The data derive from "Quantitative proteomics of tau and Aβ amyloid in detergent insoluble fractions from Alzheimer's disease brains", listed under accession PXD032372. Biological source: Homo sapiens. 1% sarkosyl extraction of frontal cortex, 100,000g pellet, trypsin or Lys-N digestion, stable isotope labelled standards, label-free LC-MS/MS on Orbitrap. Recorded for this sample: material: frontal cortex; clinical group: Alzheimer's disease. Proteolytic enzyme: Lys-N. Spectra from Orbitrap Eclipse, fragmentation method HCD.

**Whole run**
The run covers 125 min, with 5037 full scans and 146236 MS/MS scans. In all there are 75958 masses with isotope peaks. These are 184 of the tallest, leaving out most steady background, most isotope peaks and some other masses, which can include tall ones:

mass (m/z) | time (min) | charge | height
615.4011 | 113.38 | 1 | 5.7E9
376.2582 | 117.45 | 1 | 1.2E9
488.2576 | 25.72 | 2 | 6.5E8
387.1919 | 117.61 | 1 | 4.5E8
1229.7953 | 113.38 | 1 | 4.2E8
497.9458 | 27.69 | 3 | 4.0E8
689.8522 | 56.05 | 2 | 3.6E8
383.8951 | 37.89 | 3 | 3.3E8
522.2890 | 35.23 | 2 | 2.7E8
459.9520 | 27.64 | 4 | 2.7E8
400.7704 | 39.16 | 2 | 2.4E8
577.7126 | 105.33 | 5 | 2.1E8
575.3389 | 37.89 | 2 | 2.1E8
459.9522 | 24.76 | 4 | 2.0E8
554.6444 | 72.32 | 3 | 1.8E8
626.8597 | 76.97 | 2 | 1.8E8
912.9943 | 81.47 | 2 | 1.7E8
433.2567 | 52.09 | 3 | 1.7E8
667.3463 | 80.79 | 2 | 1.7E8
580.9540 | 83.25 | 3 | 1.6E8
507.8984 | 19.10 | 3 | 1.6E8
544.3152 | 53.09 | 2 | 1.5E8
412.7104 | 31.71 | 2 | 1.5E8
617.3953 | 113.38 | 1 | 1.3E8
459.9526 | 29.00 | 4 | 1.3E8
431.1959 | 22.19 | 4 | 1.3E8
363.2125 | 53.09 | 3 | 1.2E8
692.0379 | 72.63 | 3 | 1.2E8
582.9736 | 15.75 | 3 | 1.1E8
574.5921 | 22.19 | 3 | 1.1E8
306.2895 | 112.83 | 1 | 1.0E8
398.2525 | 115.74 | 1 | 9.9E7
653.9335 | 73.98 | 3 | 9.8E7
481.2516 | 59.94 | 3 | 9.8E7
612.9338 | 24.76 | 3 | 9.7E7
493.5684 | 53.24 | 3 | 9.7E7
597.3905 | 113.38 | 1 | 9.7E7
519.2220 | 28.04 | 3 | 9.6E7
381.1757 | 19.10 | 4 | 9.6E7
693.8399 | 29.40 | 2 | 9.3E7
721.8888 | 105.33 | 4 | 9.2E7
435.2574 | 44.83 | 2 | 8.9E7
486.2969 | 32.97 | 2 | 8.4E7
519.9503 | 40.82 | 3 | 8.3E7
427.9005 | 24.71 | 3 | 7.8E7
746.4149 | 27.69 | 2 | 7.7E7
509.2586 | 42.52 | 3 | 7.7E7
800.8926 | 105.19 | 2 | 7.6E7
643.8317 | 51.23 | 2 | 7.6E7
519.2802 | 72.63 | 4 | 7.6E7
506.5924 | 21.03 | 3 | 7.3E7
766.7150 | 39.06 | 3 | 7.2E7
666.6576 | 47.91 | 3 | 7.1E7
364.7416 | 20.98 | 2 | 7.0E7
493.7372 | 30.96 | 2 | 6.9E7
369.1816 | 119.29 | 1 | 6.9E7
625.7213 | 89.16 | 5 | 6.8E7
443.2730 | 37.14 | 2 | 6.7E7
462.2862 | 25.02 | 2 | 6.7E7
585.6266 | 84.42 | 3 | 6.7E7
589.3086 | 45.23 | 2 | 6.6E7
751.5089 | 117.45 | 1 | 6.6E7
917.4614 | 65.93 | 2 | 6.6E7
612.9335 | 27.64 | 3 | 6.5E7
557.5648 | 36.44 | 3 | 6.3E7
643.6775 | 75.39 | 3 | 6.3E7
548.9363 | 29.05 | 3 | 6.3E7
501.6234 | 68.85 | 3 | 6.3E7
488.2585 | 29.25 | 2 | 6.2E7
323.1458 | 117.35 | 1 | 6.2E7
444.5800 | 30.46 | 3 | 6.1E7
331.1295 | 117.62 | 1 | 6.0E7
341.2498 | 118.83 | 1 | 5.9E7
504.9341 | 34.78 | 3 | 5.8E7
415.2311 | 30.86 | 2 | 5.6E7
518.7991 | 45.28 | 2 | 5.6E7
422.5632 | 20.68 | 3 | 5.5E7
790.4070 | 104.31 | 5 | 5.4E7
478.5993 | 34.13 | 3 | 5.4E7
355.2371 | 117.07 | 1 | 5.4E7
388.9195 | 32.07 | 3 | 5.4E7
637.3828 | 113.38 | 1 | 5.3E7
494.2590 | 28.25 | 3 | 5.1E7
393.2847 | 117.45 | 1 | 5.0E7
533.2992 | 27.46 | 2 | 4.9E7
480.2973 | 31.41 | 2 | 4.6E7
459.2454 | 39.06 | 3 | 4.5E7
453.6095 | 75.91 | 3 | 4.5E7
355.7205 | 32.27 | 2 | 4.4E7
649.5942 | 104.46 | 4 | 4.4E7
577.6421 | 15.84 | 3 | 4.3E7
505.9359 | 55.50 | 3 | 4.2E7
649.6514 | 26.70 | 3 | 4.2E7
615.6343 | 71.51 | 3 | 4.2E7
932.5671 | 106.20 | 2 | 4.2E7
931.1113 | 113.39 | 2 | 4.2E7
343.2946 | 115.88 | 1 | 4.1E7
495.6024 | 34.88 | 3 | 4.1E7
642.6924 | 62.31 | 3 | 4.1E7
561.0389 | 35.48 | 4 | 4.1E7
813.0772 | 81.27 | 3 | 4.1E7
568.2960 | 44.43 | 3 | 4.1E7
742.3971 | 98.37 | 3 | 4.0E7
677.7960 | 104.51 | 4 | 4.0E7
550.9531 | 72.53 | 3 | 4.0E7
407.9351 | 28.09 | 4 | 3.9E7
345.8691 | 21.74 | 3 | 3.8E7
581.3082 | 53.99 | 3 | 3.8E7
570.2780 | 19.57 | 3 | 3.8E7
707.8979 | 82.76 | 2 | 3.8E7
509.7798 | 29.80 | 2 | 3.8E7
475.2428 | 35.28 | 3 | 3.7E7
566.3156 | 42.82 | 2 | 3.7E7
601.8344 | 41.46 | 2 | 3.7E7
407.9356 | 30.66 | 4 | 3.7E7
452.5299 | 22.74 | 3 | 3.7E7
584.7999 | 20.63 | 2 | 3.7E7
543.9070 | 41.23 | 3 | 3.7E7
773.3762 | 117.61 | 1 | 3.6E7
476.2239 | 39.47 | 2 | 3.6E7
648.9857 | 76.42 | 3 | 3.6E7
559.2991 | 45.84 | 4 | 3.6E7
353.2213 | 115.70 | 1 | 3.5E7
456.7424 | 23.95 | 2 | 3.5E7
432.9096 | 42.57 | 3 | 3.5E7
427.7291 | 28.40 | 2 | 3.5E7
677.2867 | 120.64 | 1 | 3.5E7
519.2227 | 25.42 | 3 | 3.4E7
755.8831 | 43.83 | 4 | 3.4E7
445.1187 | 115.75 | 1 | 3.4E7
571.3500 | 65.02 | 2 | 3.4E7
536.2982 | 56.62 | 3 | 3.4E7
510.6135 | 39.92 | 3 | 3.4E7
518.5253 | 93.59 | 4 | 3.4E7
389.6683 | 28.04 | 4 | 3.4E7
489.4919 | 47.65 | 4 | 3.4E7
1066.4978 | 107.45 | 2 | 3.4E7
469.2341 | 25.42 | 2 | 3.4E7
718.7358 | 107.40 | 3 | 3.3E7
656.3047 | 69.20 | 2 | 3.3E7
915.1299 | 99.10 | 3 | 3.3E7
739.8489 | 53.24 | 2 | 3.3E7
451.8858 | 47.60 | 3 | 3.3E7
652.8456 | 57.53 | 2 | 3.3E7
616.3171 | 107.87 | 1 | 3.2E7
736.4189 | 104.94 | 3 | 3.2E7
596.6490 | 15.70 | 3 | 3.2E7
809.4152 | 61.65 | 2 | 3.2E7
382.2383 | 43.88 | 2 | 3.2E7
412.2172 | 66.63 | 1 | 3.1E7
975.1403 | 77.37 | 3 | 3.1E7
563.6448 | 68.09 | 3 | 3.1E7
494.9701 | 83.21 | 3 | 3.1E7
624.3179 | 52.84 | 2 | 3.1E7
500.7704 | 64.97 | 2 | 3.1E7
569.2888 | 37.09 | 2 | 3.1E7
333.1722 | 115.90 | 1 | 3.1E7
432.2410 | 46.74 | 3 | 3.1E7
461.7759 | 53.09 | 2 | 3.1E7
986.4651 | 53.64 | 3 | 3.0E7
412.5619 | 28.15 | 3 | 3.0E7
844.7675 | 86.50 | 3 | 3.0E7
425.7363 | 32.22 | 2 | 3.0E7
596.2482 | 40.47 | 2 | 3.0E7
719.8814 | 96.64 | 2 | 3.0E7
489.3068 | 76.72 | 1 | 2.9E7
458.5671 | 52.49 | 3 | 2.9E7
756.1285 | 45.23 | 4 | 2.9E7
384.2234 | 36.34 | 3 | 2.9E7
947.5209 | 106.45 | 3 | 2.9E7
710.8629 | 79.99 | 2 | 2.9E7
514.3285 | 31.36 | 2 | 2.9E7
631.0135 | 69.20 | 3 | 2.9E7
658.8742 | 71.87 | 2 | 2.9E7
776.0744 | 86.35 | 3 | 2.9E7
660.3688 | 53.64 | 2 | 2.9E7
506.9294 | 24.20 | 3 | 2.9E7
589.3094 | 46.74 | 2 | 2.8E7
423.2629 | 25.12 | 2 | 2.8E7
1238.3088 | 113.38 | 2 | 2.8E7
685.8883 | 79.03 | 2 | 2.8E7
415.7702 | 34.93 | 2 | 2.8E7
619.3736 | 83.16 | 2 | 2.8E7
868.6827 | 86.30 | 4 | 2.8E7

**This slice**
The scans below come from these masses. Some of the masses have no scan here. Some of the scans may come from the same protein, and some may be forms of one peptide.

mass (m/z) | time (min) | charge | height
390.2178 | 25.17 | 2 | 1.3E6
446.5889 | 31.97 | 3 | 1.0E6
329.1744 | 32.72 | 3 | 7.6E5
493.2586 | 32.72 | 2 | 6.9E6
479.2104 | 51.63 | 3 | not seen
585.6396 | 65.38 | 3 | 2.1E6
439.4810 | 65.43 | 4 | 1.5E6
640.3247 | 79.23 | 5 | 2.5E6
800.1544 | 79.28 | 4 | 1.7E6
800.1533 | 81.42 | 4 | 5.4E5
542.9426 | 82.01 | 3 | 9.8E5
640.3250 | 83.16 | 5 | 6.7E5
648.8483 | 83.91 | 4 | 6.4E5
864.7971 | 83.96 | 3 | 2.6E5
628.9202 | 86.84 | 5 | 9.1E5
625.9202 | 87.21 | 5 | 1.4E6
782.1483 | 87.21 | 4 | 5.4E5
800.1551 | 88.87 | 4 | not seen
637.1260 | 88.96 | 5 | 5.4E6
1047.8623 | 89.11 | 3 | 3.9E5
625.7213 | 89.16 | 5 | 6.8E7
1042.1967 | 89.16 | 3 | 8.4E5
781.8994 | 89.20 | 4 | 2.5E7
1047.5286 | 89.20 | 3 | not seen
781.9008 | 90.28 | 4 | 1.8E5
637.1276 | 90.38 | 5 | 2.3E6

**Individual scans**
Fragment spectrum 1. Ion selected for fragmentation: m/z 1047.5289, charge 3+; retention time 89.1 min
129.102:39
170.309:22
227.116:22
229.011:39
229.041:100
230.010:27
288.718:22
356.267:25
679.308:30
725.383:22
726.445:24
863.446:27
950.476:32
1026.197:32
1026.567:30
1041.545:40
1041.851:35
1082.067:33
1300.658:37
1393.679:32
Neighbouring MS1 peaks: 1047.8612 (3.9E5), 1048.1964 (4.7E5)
Fragment assignments: {"b2^2": 129.102, "y2": 227.116, "b3": 356.267, "y6": 679.308, "b7": 726.445, "y8": 863.446, "y9": 950.476, "p-64^3": 1026.197, "p-18^3": 1041.545, "p-17^3": 1041.851}
Peptide: KKVADALTNAVAHVDDM(ox)PNALSALSDLHAH
Certainty: 0.60
Alternatives: none
Source protein: Hemoglobin subunit alpha (HBA1, P69905) (or a close relative), if the peptide is right

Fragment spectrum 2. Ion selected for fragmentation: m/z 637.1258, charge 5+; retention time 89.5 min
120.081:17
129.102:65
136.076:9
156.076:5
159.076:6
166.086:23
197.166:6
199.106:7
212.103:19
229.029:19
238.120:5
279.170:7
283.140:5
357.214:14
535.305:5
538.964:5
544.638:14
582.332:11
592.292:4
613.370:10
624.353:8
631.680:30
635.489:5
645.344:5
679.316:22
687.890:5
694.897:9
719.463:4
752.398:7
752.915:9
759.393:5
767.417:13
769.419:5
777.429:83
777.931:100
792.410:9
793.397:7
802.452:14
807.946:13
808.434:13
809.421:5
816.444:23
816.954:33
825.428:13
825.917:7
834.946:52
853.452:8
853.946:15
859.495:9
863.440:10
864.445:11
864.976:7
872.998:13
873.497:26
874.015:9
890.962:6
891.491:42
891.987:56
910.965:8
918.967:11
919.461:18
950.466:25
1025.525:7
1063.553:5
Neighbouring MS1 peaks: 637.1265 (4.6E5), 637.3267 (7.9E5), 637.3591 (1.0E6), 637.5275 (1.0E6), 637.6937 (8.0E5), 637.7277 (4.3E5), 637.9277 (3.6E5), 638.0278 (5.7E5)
Fragment assignments: {"b2^2": 129.102, "y1": 156.076, "y5": 592.292, "b6": 613.370, "b18^3": 645.344, "y6": 679.316, "b15^2": 767.417, "y7": 792.410, "b16^2": 853.452, "b16^2 iso1": 853.946, "y8": 863.440, "b17^2": 918.967, "b17^2 iso1": 919.461, "y9": 950.466, "y10": 1063.553}
Peptide: KKVADALTNAVAHVDD(cam)MPNALSALSDLHAH
Certainty: 0.15
Alternatives: KK(cam)VADALTNAVAHVDDMPNALSALSDLHAH - 0.05; KKVAD(cam)ALTNAVAHVDDMPNALSALSDLHAH - 0.05; KKVADALTNAVAH(cam)VDDMPNALSALSDLHAH - 0.05
The site of the modification is ambiguous.
Source protein: Hemoglobin subunit alpha (HBA1, P69905) (or a close relative), if the peptide is right

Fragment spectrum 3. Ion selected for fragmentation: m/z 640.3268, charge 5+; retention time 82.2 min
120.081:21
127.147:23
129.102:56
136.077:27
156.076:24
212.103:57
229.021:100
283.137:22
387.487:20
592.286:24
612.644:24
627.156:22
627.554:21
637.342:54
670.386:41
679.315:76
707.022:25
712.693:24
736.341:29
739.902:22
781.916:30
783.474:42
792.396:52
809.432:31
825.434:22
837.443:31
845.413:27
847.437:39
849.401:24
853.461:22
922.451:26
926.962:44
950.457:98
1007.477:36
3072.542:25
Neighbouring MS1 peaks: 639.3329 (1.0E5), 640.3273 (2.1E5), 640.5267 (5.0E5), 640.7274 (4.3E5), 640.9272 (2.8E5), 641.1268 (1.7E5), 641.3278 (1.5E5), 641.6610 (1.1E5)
Fragment assignments: {"y1": 156.076, "internal-PNA": 283.137, "y5": 592.286, "b6": 670.386, "y6": 679.315, "b7": 783.474, "y7": 792.396, "y8-18": 845.413, "b17^2": 926.962, "y9": 950.457}
Peptide: KK(cam)VADALTNAVAHVDDM(ox)PNALSALSDLHAH
Certainty: 0.15
Alternatives: KKVAD(cam)ALTNAVAHVDDM(ox)PNALSALSDLHAH - 0.15
The site of the modification is ambiguous.
Source protein: Hemoglobin subunit alpha (HBA1, P69905) (or a close relative), if the peptide is right

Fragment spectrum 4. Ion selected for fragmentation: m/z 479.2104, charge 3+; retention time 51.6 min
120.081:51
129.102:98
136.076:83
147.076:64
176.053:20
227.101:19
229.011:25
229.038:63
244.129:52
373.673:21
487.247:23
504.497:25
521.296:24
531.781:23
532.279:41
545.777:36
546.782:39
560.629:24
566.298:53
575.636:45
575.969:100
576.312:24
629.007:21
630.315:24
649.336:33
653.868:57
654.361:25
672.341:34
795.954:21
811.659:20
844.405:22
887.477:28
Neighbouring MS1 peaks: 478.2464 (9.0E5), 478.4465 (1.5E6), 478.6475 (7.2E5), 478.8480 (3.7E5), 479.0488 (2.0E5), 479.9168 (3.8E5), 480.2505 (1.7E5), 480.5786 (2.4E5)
Fragment assignments: nothing assigned
Peptide: no peptide assigned

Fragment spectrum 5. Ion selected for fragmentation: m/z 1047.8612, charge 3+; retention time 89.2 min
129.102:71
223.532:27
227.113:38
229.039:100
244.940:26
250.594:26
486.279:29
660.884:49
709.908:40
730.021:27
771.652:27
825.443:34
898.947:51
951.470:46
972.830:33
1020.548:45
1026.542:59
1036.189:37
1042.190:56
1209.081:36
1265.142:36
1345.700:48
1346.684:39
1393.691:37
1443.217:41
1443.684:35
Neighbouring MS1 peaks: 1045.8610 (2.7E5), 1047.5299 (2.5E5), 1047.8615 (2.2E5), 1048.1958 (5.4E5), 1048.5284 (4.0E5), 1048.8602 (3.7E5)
Fragment assignments: {"b2^2": 129.102, "y2": 227.113, "b13^2": 660.884, "b16^2": 825.443, "b17^2": 898.947, "p-17^3": 1042.190, "y13": 1345.700, "y27^2": 1393.691, "y28^2": 1443.217}
Peptide: KKVADALTN(deam)AVAHVDDM(ox)PNALSALSDLHAH
Certainty: 0.35
Alternatives: none
Source protein: Hemoglobin subunit alpha (HBA1, P69905) (or a close relative), if the peptide is right

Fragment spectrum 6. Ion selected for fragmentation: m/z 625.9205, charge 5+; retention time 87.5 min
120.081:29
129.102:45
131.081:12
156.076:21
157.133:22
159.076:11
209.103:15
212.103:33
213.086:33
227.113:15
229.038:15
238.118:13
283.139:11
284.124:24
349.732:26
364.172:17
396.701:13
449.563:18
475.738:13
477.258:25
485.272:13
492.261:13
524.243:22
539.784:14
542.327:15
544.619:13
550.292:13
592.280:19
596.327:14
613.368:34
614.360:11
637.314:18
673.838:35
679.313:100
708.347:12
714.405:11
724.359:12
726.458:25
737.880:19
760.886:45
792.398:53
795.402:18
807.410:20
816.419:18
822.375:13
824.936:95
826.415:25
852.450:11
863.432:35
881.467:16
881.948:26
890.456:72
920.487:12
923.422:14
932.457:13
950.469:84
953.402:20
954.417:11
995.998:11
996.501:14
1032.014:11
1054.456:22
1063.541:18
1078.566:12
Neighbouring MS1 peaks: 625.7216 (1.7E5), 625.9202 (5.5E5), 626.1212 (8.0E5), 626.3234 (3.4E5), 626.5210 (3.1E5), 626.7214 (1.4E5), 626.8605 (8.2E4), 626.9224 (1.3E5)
Fragment assignments: {"b2^2": 129.102, "internal-SA-28": 131.081, "y1": 156.076, "internal-SA": 159.076, "y2-18": 209.103, "internal-PN(deam)": 213.086, "y2": 227.113, "internal-PN(deam)A": 284.124, "y3": 364.172, "y7^2": 396.701, "y13^3": 449.563, "y9^2": 475.738, "y4": 477.258, "b5": 542.327, "b16^3": 550.292, "y5": 592.280, "b6": 613.368, "y13^2": 673.838, "y6": 679.313, "b7": 726.458, "y7": 792.398, "b24^3": 816.419, "b16^2": 824.936, "y8": 863.432, "b17-17^2": 881.948, "b17^2": 890.456, "y9-18": 932.457, "y9": 950.469, "b19^2": 996.501, "b20^2": 1032.014, "y10": 1063.541}
Peptide: KKVADALTNAVAHVDDMPN(deam)ALSALSDLHAH
Certainty: 0.90
Alternatives: none
Source protein: Hemoglobin subunit alpha (HBA1, P69905) (or a close relative)

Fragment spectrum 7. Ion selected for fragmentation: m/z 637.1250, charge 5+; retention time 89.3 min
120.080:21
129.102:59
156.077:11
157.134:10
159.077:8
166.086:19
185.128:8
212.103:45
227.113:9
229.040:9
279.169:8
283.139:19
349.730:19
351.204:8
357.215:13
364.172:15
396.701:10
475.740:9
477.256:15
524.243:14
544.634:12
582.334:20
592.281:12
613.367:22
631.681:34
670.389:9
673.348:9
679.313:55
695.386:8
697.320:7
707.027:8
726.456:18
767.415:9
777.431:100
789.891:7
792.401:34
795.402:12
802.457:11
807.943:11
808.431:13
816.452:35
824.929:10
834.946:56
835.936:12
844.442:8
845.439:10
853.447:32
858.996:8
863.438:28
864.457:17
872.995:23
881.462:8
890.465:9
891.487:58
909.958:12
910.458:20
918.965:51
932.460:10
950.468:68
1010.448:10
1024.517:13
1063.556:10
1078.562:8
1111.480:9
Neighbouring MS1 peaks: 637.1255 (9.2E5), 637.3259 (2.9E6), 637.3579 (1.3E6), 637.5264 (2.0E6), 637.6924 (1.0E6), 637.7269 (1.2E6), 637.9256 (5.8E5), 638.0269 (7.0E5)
Fragment assignments: {"b2^2": 129.102, "y1": 156.077, "internal-AL-28": 157.134, "internal-SA": 159.077, "internal-AL": 185.128, "internal-PN": 212.103, "y2": 227.113, "internal-PNA": 283.139, "y3": 364.172, "y7^2": 396.701, "y9^2": 475.740, "y4": 477.256, "y5": 592.281, "b6": 613.367, "y13^2": 673.348, "y6": 679.313, "b20^3": 707.027, "b7": 726.456, "b15^2": 767.415, "y7": 792.401, "b16-18^2": 844.442, "y8-18": 845.439, "b16^2": 853.447, "y8": 863.438, "b17-18^2": 909.958, "b17-17^2": 910.458, "b17^2": 918.965, "y9-18": 932.460, "y9": 950.468, "b19^2": 1024.517, "y10": 1063.556}
Peptide: KKVADALTNAVAHVDD(cam)MPNALSALSDLHAH
Certainty: 0.30
Alternatives: KKVADALTNAVAH(cam)VDDMPNALSALSDLHAH - 0.25; KKVADALTNAVAHVD(cam)DMPNALSALSDLHAH - 0.10
The site of the modification is ambiguous.
Source protein: Hemoglobin subunit alpha (HBA1, P69905) (or a close relative), if the peptide is right

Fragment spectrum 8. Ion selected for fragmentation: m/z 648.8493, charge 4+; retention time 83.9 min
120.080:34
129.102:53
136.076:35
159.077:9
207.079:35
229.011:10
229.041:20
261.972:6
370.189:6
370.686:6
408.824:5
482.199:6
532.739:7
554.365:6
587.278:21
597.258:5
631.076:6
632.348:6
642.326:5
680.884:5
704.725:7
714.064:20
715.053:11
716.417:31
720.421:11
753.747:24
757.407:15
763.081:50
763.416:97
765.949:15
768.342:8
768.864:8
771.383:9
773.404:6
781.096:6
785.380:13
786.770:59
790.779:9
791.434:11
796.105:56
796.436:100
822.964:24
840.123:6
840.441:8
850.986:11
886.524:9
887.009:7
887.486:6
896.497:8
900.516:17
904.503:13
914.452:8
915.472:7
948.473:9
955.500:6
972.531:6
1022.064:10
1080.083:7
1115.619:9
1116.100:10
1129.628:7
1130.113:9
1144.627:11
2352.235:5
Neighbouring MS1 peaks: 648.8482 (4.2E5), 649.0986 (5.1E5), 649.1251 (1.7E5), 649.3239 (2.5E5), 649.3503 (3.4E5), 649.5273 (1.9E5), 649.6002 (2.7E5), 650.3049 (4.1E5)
Fragment assignments: {"immonium F": 120.080, "immonium Y": 136.076, "y2": 207.079, "b6": 587.278, "b21^3": 714.064, "y14^2": 716.417, "b22^3": 763.081, "b22^3 iso1": 763.416, "y15^2": 765.949, "b8": 785.380, "b23^3": 796.105, "b23^3 iso1": 796.436, "y16^2": 822.964, "y17^2": 904.503, "b19-18^2": 955.500, "y22-18^2": 1116.100}
Peptide: KSQGGEPTYNVAVGRAGRVLVFVMG
Certainty: 0.90
Alternatives: none
Source protein: Profilin-2 (PFN2, P35080)

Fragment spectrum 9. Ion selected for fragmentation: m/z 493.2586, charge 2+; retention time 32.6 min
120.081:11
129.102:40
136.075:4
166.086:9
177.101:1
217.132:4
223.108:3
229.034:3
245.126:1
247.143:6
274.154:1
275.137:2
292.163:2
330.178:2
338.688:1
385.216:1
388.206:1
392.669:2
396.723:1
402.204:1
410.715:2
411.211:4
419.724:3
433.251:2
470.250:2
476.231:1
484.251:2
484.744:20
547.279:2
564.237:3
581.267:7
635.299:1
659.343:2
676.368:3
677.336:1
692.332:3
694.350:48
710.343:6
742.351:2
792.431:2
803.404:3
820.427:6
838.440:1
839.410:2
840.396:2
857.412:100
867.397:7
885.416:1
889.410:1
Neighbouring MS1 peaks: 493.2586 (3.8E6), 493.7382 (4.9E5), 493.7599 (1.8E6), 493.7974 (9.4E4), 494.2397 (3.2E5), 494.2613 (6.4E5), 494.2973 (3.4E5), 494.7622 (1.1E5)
Fragment assignments: {"immonium F": 120.081, "immonium Y": 136.075, "y1": 166.086, "y2": 223.108, "b2-18": 274.154, "b2-17": 275.137, "b2": 292.163, "b5-17^2": 330.178, "b5^2": 338.688, "internal-LRD": 385.216, "b7-17^2": 402.204, "b7^2": 410.715, "internal-YLR": 433.251, "p-18^2": 484.251, "p-17^2": 484.744, "y5-17": 564.237, "y5": 581.267, "b5-17": 659.343, "b5": 676.368, "y6-17": 677.336, "y6": 694.350, "a7": 792.431, "b7-17": 803.404, "b7": 820.427, "y7-18": 839.410, "y7-17": 840.396, "y7": 857.412}
Peptide: KYLRDSGF
Certainty: 0.99
Alternatives: none
Source protein: Profilin-2 (PFN2, P35080)

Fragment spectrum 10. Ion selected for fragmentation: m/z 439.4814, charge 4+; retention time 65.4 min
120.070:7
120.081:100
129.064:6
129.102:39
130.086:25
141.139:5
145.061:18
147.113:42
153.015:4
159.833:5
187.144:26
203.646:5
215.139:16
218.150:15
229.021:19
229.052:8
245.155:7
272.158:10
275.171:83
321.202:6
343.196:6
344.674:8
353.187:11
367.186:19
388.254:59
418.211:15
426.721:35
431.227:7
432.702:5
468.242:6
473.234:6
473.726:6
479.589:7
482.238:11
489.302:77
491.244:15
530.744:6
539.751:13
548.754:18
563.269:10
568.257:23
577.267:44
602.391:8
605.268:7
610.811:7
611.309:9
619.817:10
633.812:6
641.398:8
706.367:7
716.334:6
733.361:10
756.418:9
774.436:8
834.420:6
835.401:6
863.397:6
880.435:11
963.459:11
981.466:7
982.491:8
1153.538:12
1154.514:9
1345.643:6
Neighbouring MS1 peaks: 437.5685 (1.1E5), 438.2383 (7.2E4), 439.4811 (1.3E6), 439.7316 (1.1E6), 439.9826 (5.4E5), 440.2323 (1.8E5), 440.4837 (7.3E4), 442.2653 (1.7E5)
Fragment assignments: {"immonium F": 120.081, "internal-GA": 129.064, "y1-18": 129.102, "y1-17": 130.086, "y1": 147.113, "internal-LT-28": 187.144, "internal-LT": 215.139, "y2": 218.150, "y5^2": 245.155, "internal-GLT": 272.158, "y3": 275.171, "y7-18^2": 321.202, "internal-TLGA": 343.196, "b6^2": 367.186, "y4": 388.254, "b8-18^2": 482.238, "y5": 489.302, "b8^2": 491.244, "b9-18^2": 539.751, "b9^2": 548.754, "b10-18^2": 568.257, "b10^2": 577.267, "y6": 602.391, "b11^2": 633.812, "y7-18": 641.398, "b6-17": 716.334, "b6": 733.361, "y8-18": 756.418, "y8": 774.436, "b7-17": 863.397, "b7": 880.435, "b8-18": 963.459, "b8": 981.466, "b10": 1153.538}
Peptide: KDREGFFTN(deam)GLTLGAK
Certainty: 0.99
Alternatives: none
Source protein: Profilin-2 (PFN2, P35080)

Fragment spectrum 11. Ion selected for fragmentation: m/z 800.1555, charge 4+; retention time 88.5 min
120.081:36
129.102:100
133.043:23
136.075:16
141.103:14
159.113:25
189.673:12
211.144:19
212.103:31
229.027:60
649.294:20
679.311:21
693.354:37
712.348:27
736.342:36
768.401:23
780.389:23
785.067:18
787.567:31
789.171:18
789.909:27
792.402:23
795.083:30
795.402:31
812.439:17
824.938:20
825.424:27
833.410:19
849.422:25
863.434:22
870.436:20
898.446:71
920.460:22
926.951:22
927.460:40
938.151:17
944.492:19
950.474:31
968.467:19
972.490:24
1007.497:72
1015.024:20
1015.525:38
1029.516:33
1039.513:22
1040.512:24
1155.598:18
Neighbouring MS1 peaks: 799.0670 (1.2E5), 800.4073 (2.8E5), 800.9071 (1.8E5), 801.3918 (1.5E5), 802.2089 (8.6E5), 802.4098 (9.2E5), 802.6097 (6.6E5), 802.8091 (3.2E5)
Fragment assignments: {"b2^2": 129.102, "y5": 649.294, "b20^3": 693.354, "y6": 736.342, "b16^2": 824.938, "y7": 849.422, "b17^2": 898.446, "y8": 920.460, "y9": 1007.497, "b20^2": 1039.513}
Peptide: KKVADALTNAVAHVDDM(ox)PNALSALSDLH(cam)AH
Certainty: 0.15
Alternatives: KKVADALTNAVAHVDDM(ox)PNALSALSDLHAH(cam) - 0.15; KKVADALTNAVAHVDDM(ox)PNALSALSD(cam)LHAH - 0.10
The site of the modification is ambiguous.
Source protein: Hemoglobin subunit alpha (HBA1, P69905) (or a close relative), if the peptide is right

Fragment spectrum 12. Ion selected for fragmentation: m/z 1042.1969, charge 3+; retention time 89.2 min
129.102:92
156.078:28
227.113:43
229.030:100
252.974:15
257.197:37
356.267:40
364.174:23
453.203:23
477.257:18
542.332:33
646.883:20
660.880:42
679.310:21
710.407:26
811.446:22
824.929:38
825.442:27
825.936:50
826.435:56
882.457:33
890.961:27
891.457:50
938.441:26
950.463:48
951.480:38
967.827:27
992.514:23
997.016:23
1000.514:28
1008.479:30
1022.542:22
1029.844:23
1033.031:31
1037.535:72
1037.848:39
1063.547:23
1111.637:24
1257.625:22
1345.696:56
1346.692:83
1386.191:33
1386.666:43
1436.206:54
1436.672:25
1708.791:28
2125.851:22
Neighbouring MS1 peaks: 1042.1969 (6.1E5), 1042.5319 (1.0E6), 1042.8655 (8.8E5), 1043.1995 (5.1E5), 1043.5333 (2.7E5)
Against scan 6, this peptide measures about 1.00 Da lighter. The peaks in common include that scan's b16^2, y1, y2, y3, y4, y6, y9 and y10.
Fragment assignments: {"b2^2": 129.102, "y1": 156.078, "y2": 227.113, "b2": 257.197, "b3": 356.267, "y3": 364.174, "y4": 477.257, "b5": 542.332, "y6": 679.310, "b16^2": 824.929, "y9": 950.463, "y10": 1063.547, "b11": 1111.637, "y13": 1345.696, "y13 iso1": 1346.692}
Peptide: KKVADALTNAVAHVDDMPNALSALSDLHAH
Certainty: 0.90
Alternatives: none
Source protein: Hemoglobin subunit alpha (HBA1, P69905) (or a close relative)

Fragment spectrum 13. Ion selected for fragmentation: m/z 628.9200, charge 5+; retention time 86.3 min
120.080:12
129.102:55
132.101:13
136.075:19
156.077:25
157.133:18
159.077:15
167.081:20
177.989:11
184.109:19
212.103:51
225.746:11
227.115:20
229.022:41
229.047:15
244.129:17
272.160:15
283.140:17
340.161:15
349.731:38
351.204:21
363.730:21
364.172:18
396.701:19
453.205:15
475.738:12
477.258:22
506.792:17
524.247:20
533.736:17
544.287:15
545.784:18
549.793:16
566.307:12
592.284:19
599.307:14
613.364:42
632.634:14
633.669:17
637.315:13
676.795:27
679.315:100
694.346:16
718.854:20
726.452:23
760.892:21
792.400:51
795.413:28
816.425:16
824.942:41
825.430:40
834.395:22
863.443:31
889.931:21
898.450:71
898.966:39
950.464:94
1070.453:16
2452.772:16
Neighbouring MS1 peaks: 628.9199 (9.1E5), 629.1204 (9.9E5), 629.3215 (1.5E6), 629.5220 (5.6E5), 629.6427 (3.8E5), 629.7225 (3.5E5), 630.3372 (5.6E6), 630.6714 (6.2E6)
Compared with scan 12, this peptide measures about 15.99 Da heavier. Recurring here: that scan's b2^2, b16^2, y1, y2, y3, y4, y6 and y9.
Fragment assignments: {"b2^2": 129.102, "y1": 156.077, "internal-SA": 159.077, "internal-PN-28": 184.109, "internal-PN": 212.103, "y2": 227.115, "internal-ALS": 272.160, "internal-PNA": 283.140, "y6^2": 340.161, "b7^2": 363.730, "y3": 364.172, "y7^2": 396.701, "internal-SDLH": 453.205, "y9^2": 475.738, "y4": 477.258, "b10^2": 506.792, "y5": 592.284, "b17^3": 599.307, "b6": 613.364, "y6": 679.315, "b7": 726.452, "y7": 792.400, "b16-17^2": 816.425, "b16^2": 824.942, "y8": 863.443, "b17-17^2": 889.931, "b17^2": 898.450, "y9": 950.464}
Peptide: KKVADALTNAVAHVDDM(ox)PNALSALSDLHAH
Certainty: 0.99
Alternatives: none
Source protein: Hemoglobin subunit alpha (HBA1, P69905) (or a close relative)

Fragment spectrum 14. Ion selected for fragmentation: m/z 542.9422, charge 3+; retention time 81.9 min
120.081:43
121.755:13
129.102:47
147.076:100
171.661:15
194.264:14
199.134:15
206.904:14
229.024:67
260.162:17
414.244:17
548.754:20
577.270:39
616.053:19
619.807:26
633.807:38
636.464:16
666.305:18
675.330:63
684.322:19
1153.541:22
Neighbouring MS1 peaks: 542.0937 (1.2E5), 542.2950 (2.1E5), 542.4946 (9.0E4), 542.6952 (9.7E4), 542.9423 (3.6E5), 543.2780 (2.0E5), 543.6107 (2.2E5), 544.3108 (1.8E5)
Compared with scan 10, the neutral mass is about 128.09 Da lighter. Shared peaks include scan 10's b9^2, b10, b10^2 and b11^2. Moved by the same mass: that scan's y3 to 147.076 (y2 here), y4 to 260.162 (y3 here).
Fragment assignments: {"immonium F": 120.081, "y2": 147.076, "y3": 260.162, "b9^2": 548.754, "b10^2": 577.270, "b11^2": 633.807, "b12-18^2": 675.330, "b12^2": 684.322, "b10": 1153.541}
Peptide: KDREGFFTN(deam)GLTLGA
Certainty: 0.80
Alternatives: none
Source protein: Profilin-2 (PFN2, P35080), if the peptide is right

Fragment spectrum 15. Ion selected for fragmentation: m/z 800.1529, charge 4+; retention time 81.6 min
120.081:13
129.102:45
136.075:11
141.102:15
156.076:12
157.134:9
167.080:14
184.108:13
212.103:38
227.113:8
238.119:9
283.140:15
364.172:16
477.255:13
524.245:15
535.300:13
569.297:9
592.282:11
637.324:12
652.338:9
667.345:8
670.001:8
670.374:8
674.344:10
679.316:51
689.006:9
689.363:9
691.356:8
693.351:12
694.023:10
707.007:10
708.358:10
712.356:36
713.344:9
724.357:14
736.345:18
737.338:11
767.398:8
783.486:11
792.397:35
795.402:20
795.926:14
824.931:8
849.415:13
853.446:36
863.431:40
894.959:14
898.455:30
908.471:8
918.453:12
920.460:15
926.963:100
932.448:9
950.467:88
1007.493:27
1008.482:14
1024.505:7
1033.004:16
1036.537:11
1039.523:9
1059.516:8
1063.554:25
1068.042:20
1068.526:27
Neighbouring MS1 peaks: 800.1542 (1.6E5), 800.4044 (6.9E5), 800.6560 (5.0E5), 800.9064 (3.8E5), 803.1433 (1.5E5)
Fragment assignments: {"y1": 156.076, "internal-PN-28": 184.108, "internal-PN": 212.103, "y2": 227.113, "internal-PNA": 283.140, "y3": 364.172, "y4": 477.255, "b10^2": 535.300, "b16^3": 569.297, "y5": 592.282, "y6": 679.316, "b20^3": 712.356, "y7": 792.397, "b15^2": 795.926, "b16^2": 853.446, "y8": 863.431, "b17-17^2": 918.453, "b17^2": 926.963, "y9-18": 932.448, "y9": 950.467, "b20-17^2": 1059.516, "y10": 1063.554, "b20^2": 1068.042}
Peptide: KK(cam)VADALTNAVAHVDDM(ox)PNALSALSDLHAH
Certainty: 0.25
Alternatives: KKVAD(cam)ALTNAVAHVDDM(ox)PNALSALSDLHAH - 0.25
The site of the modification is ambiguous.
Source protein: Hemoglobin subunit alpha (HBA1, P69905) (or a close relative), if the peptide is right

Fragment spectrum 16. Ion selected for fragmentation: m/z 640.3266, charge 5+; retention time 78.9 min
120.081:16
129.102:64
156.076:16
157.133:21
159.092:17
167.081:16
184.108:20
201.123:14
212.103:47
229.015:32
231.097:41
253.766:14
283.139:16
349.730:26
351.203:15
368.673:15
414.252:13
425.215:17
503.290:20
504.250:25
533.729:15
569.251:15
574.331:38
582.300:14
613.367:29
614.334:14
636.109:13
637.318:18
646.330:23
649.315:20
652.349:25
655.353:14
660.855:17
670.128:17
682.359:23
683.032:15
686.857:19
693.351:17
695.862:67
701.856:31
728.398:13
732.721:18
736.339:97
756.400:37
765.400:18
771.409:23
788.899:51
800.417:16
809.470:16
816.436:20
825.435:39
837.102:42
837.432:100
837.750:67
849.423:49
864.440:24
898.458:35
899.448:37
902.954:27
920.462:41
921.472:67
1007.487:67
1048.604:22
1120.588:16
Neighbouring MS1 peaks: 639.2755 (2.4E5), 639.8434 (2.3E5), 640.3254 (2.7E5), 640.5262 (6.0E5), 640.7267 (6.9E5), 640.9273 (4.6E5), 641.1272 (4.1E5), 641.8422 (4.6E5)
Fragment assignments: {"b2^2": 129.102, "y1": 156.076, "internal-PNA": 283.139, "y6^2": 368.673, "b8^2": 414.252, "y7^2": 425.215, "y9^2": 504.250, "b6": 613.367, "y5": 649.315, "b20^3": 693.351, "y13^2": 701.856, "y6": 736.339, "b16-17^2": 816.436, "y7": 849.423, "b17^2": 898.458, "y8": 920.462, "y9": 1007.487, "y10": 1120.588}
Peptide: KKVADALTNAVAHVDDM(ox)PNALSALSDLH(cam)AH
Certainty: 0.20
Alternatives: KKVADALTNAVAHVDDM(ox)PNALSALSD(cam)LHAH - 0.10; KKVADALTNAVAHVDDM(ox)PNALSALSDLHAH(cam) - 0.05
The site of the modification is ambiguous.
Source protein: Hemoglobin subunit alpha (HBA1, P69905) (or a close relative), if the peptide is right

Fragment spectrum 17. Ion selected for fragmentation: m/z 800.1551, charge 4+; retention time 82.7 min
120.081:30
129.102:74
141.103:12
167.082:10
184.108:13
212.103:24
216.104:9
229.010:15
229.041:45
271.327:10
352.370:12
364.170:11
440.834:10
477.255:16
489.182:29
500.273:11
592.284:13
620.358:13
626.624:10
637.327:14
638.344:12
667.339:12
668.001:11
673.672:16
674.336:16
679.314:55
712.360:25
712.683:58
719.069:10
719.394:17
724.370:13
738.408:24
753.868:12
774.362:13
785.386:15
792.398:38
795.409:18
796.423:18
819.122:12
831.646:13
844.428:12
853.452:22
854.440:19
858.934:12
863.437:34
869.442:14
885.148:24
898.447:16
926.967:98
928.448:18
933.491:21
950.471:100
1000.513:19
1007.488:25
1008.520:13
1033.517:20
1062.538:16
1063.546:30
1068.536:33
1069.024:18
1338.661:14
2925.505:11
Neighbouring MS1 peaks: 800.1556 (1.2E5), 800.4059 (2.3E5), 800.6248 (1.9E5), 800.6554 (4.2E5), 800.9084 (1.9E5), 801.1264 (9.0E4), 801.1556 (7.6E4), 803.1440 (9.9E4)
Fragment assignments: {"y3": 364.170, "y4": 477.255, "y5": 592.284, "b12^2": 620.358, "y6": 679.314, "b20^3": 712.360, "b14^2": 738.408, "y7": 792.398, "b16-18^2": 844.428, "b16^2": 853.452, "y8": 863.437, "b25^3": 869.442, "b17^2": 926.967, "y9": 950.471, "y10": 1063.546}
Peptide: KK(cam)VADALTNAVAHVDDM(ox)PNALSALSDLHAH
Certainty: 0.15
Alternatives: KKVAD(cam)ALTNAVAHVDDM(ox)PNALSALSDLHAH - 0.15
The site of the modification is ambiguous.
Source protein: Hemoglobin subunit alpha (HBA1, P69905) (or a close relative), if the peptide is right

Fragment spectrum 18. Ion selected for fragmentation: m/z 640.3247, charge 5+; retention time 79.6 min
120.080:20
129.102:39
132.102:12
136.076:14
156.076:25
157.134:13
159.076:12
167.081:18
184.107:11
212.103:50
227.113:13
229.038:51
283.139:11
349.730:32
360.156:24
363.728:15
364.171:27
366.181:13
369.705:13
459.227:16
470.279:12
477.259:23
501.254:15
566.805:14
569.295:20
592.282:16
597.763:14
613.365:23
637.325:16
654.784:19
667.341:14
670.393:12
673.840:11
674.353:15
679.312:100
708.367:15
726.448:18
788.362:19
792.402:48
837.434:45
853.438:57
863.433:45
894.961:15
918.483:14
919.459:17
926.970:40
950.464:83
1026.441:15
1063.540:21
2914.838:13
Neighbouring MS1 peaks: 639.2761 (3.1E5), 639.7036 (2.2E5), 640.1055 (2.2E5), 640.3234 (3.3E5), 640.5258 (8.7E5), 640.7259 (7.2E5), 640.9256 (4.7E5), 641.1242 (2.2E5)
Fragment assignments: nothing assigned
Peptide: unidentified

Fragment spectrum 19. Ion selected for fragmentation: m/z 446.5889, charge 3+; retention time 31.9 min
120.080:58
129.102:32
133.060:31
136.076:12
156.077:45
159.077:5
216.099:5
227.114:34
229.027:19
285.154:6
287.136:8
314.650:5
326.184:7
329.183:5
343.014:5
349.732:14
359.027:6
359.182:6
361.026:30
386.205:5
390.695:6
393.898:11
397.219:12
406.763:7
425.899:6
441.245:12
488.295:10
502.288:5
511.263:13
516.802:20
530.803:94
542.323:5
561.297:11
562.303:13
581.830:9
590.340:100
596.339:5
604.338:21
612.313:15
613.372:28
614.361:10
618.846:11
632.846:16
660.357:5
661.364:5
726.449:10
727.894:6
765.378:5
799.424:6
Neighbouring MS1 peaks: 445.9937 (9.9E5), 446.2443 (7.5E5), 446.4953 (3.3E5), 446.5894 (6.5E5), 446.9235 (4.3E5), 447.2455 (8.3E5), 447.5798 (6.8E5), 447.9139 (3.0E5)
Relative to scan 12, this peptide measures about 1786.82 Da lighter. The peaks in common include that scan's b2^2, b5, y1 and y2.
Fragment assignments: {"b2^2": 129.102, "y1": 156.077, "y2": 227.114, "internal-NAV": 285.154, "internal-TNA": 287.136, "y3": 326.184, "internal-LTN": 329.183, "internal-TNAV": 386.205, "y4": 397.219, "y5": 511.263, "b5": 542.323, "b6-17": 596.339, "y6": 612.313, "b6": 613.372, "b7": 726.449}
Peptide: KKVADALTNAVAH
Certainty: 0.99
Alternatives: none
Source protein: Hemoglobin subunit alpha (HBA1, P69905) (or a close relative)

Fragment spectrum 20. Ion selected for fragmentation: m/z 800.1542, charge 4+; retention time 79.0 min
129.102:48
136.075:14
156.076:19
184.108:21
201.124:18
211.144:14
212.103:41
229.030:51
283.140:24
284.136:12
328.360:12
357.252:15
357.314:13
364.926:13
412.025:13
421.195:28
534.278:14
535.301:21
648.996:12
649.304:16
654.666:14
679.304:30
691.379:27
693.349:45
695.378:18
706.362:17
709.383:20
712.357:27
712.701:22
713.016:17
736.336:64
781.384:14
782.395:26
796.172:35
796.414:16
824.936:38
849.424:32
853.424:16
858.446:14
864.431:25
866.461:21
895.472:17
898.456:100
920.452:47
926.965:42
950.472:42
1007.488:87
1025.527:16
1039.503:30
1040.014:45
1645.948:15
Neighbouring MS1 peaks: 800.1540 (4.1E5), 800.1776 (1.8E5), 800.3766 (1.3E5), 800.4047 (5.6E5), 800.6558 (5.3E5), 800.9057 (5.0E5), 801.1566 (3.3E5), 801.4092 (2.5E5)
Fragment assignments: {"b2^2": 129.102, "internal-PN-28": 184.108, "internal-LS": 201.124, "internal-PN": 212.103, "internal-PNA": 283.140, "y2": 284.136, "y3": 421.195, "y4": 534.278, "y5": 649.304, "b20^3": 693.349, "y6": 736.336, "b16^2": 824.936, "y7": 849.424, "b17^2": 898.456, "y8": 920.452, "y9": 1007.488}
Peptide: KKVADALTNAVAHVDDM(ox)PNALSALSDLHAH(cam)
Certainty: 0.25
Alternatives: KKVADALTNAVAHVDDM(ox)PNALSALSDLH(cam)AH - 0.10
The site of the modification is ambiguous.
Source protein: Hemoglobin subunit alpha (HBA1, P69905) (or a close relative), if the peptide is right

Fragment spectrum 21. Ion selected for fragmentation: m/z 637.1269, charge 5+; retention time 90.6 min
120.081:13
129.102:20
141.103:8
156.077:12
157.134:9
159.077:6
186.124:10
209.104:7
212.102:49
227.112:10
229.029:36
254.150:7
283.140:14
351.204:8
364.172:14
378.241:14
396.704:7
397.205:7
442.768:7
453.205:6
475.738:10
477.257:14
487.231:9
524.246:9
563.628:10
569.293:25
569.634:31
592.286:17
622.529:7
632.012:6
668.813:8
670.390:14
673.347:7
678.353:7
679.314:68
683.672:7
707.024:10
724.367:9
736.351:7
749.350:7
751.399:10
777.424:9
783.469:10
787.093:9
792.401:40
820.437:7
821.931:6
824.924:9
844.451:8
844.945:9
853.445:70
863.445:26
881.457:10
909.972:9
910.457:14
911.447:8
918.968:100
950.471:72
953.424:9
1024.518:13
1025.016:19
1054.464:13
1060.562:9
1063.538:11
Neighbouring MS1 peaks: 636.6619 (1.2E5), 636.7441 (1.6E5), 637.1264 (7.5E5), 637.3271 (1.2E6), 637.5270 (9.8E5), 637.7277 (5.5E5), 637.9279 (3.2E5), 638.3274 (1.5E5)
Fragment assignments: {"y1": 156.077, "internal-SA": 159.077, "b1": 186.124, "y2-18": 209.104, "internal-PN": 212.102, "y2": 227.112, "internal-PNA": 283.140, "y3": 364.172, "y7^2": 396.704, "b8^2": 442.768, "y9^2": 475.738, "y4": 477.257, "b16^3": 569.293, "y5": 592.286, "b6": 670.390, "y13^2": 673.347, "y6": 679.314, "b20^3": 707.024, "b7": 783.469, "y7": 792.401, "b16-18^2": 844.451, "b16-17^2": 844.945, "b16^2": 853.445, "y8": 863.445, "b17-18^2": 909.972, "b17-17^2": 910.457, "b17^2": 918.968, "y9": 950.471, "b19^2": 1024.518, "b19^2 iso1": 1025.016}
Peptide: (cam)-KKVADALTNAVAHVDDMPNALSALSDLHAH
Certainty: 0.25
Alternatives: KK(cam)VADALTNAVAHVDDMPNALSALSDLHAH - 0.20; KKVAD(cam)ALTNAVAHVDDMPNALSALSDLHAH - 0.15; K(cam)KVADALTNAVAHVDDMPNALSALSDLHAH - 0.10
The site of the modification is ambiguous.
Source protein: Hemoglobin subunit alpha (HBA1, P69905) (or a close relative), if the peptide is right

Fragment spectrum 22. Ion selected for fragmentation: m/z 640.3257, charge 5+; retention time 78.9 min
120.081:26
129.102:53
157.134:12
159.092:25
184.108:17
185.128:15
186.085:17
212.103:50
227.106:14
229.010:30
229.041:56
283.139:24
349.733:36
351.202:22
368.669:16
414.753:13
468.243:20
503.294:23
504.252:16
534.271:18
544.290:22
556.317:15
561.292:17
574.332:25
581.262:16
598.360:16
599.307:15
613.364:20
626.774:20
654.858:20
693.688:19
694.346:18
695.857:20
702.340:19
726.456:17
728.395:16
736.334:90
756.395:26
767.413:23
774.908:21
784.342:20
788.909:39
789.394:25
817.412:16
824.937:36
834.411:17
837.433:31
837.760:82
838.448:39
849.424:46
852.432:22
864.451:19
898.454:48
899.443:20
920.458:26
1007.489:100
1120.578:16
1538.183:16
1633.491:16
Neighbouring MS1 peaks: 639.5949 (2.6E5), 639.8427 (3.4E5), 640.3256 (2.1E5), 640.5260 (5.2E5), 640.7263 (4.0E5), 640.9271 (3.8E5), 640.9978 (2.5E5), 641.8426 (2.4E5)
Fragment assignments: {"b2^2": 129.102, "internal-PNA": 283.139, "y6^2": 368.669, "y13^3": 468.243, "y9^2": 504.252, "y4": 534.271, "b11^2": 556.317, "b17^3": 599.307, "b6": 613.364, "b7": 726.456, "y6": 736.334, "b15^2": 767.413, "b16^2": 824.937, "y7": 849.424, "b17^2": 898.454, "y8": 920.458, "y9": 1007.489, "y10": 1120.578}
Peptide: KKVADALTNAVAHVDDM(ox)PNALSALSDLH(cam)AH
Certainty: 0.20
Alternatives: KKVADALTNAVAHVDDM(ox)PNALSALSDLHAH(cam) - 0.20
The site of the modification is ambiguous.
Source protein: Hemoglobin subunit alpha (HBA1, P69905) (or a close relative), if the peptide is right

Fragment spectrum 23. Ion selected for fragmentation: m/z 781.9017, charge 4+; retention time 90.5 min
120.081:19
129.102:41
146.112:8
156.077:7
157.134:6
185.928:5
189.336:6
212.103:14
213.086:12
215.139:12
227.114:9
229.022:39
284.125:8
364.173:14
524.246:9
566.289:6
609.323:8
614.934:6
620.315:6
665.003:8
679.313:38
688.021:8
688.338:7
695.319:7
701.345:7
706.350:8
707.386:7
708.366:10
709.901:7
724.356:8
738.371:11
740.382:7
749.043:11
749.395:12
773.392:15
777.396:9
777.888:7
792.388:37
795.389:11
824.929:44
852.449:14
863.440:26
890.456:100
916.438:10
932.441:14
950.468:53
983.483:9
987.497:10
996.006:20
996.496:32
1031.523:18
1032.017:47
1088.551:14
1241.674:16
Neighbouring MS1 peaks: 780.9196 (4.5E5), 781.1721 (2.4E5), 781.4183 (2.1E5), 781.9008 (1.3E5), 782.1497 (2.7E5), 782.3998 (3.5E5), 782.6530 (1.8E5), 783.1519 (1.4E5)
Same neutral mass as scan 12, at another charge. Shared peaks include scan 12's b2^2, b16^2, y1, y2, y3, y6 and y9.
Fragment assignments: {"b2^2": 129.102, "y1": 156.077, "internal-PN": 212.103, "internal-LT": 215.139, "y2": 227.114, "y3": 364.173, "y6": 679.313, "b20^3": 688.021, "b14^2": 709.901, "p-18^4": 777.396, "y7": 792.388, "b16^2": 824.929, "y8": 863.440, "b17^2": 890.456, "y9": 950.468, "b19-17^2": 987.497, "b19^2": 996.006, "b20^2": 1031.523}
Peptide: KKVADALTNAVAHVDDMPNALSALSDLHAH
Certainty: 0.90
Alternatives: none
Source protein: Hemoglobin subunit alpha (HBA1, P69905) (or a close relative)

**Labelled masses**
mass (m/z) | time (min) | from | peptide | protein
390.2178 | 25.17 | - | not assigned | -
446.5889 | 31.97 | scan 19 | KKVADALTNAVAH | HBA1 (or a close relative)
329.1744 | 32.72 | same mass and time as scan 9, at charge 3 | KYLRDSGF | PFN2
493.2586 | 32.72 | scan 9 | KYLRDSGF | PFN2
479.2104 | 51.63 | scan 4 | not assigned | -
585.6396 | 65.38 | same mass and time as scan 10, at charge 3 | KDREGFFTN(deam)GLTLGAK | PFN2
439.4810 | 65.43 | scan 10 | KDREGFFTN(deam)GLTLGAK | PFN2
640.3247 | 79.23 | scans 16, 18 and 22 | KKVADALTNAVAHVDDM(ox)PNALSALSDLH(cam)AH (only a guess) | HBA1 (or a close relative), if the peptide is right
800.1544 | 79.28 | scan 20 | KKVADALTNAVAHVDDM(ox)PNALSALSDLHAH(cam) (only a guess) | HBA1 (or a close relative), if the peptide is right
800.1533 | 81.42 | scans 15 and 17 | KK(cam)VADALTNAVAHVDDM(ox)PNALSALSDLHAH (only a guess) | HBA1 (or a close relative), if the peptide is right
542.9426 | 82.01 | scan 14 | KDREGFFTN(deam)GLTLGA (uncertain) | PFN2, if the peptide is right
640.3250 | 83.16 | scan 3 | KK(cam)VADALTNAVAHVDDM(ox)PNALSALSDLHAH (only a guess) | HBA1 (or a close relative), if the peptide is right
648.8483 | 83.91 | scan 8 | KSQGGEPTYNVAVGRAGRVLVFVMG | PFN2
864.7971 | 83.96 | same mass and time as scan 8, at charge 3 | KSQGGEPTYNVAVGRAGRVLVFVMG | PFN2
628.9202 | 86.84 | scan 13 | KKVADALTNAVAHVDDM(ox)PNALSALSDLHAH | HBA1 (or a close relative)
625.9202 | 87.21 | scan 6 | KKVADALTNAVAHVDDMPN(deam)ALSALSDLHAH | HBA1 (or a close relative)
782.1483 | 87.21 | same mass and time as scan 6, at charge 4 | KKVADALTNAVAHVDDMPN(deam)ALSALSDLHAH | HBA1 (or a close relative)
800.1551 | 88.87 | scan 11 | KKVADALTNAVAHVDDM(ox)PNALSALSDLH(cam)AH (only a guess) | HBA1 (or a close relative), if the peptide is right
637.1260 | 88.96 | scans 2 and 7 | KKVADALTNAVAHVDD(cam)MPNALSALSDLHAH (only a guess) | HBA1 (or a close relative), if the peptide is right
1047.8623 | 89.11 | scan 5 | KKVADALTN(deam)AVAHVDDM(ox)PNALSALSDLHAH (only a guess) | HBA1 (or a close relative), if the peptide is right
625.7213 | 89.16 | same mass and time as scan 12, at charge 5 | KKVADALTNAVAHVDDMPNALSALSDLHAH | HBA1 (or a close relative)
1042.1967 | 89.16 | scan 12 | KKVADALTNAVAHVDDMPNALSALSDLHAH | HBA1 (or a close relative)
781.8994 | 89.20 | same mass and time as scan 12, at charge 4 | KKVADALTNAVAHVDDMPNALSALSDLHAH | HBA1 (or a close relative)
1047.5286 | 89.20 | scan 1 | KKVADALTNAVAHVDDM(ox)PNALSALSDLHAH (uncertain) | HBA1 (or a close relative), if the peptide is right
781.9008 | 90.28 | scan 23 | KKVADALTNAVAHVDDMPNALSALSDLHAH | HBA1 (or a close relative)
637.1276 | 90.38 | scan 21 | (cam)-KKVADALTNAVAHVDDMPNALSALSDLHAH (only a guess) | HBA1 (or a close relative), if the peptide is right

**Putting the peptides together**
- Scans 6, 12, 13, 19 and 23: 2 peptides of Hemoglobin subunit alpha (HBA1, P69905). These scans cover residues 61-90 of its 142 residues. Scans 1, 2, 3, 5, 7, 11, 15, 16, 17, 20, 21 and 22 may belong here too.
- Scans 8, 9 and 10: 3 peptides of Profilin-2 (PFN2, P35080). These scans cover residues 54-69, 91-115 and 133-140 of its 140 residues. Scan 14 may belong here too.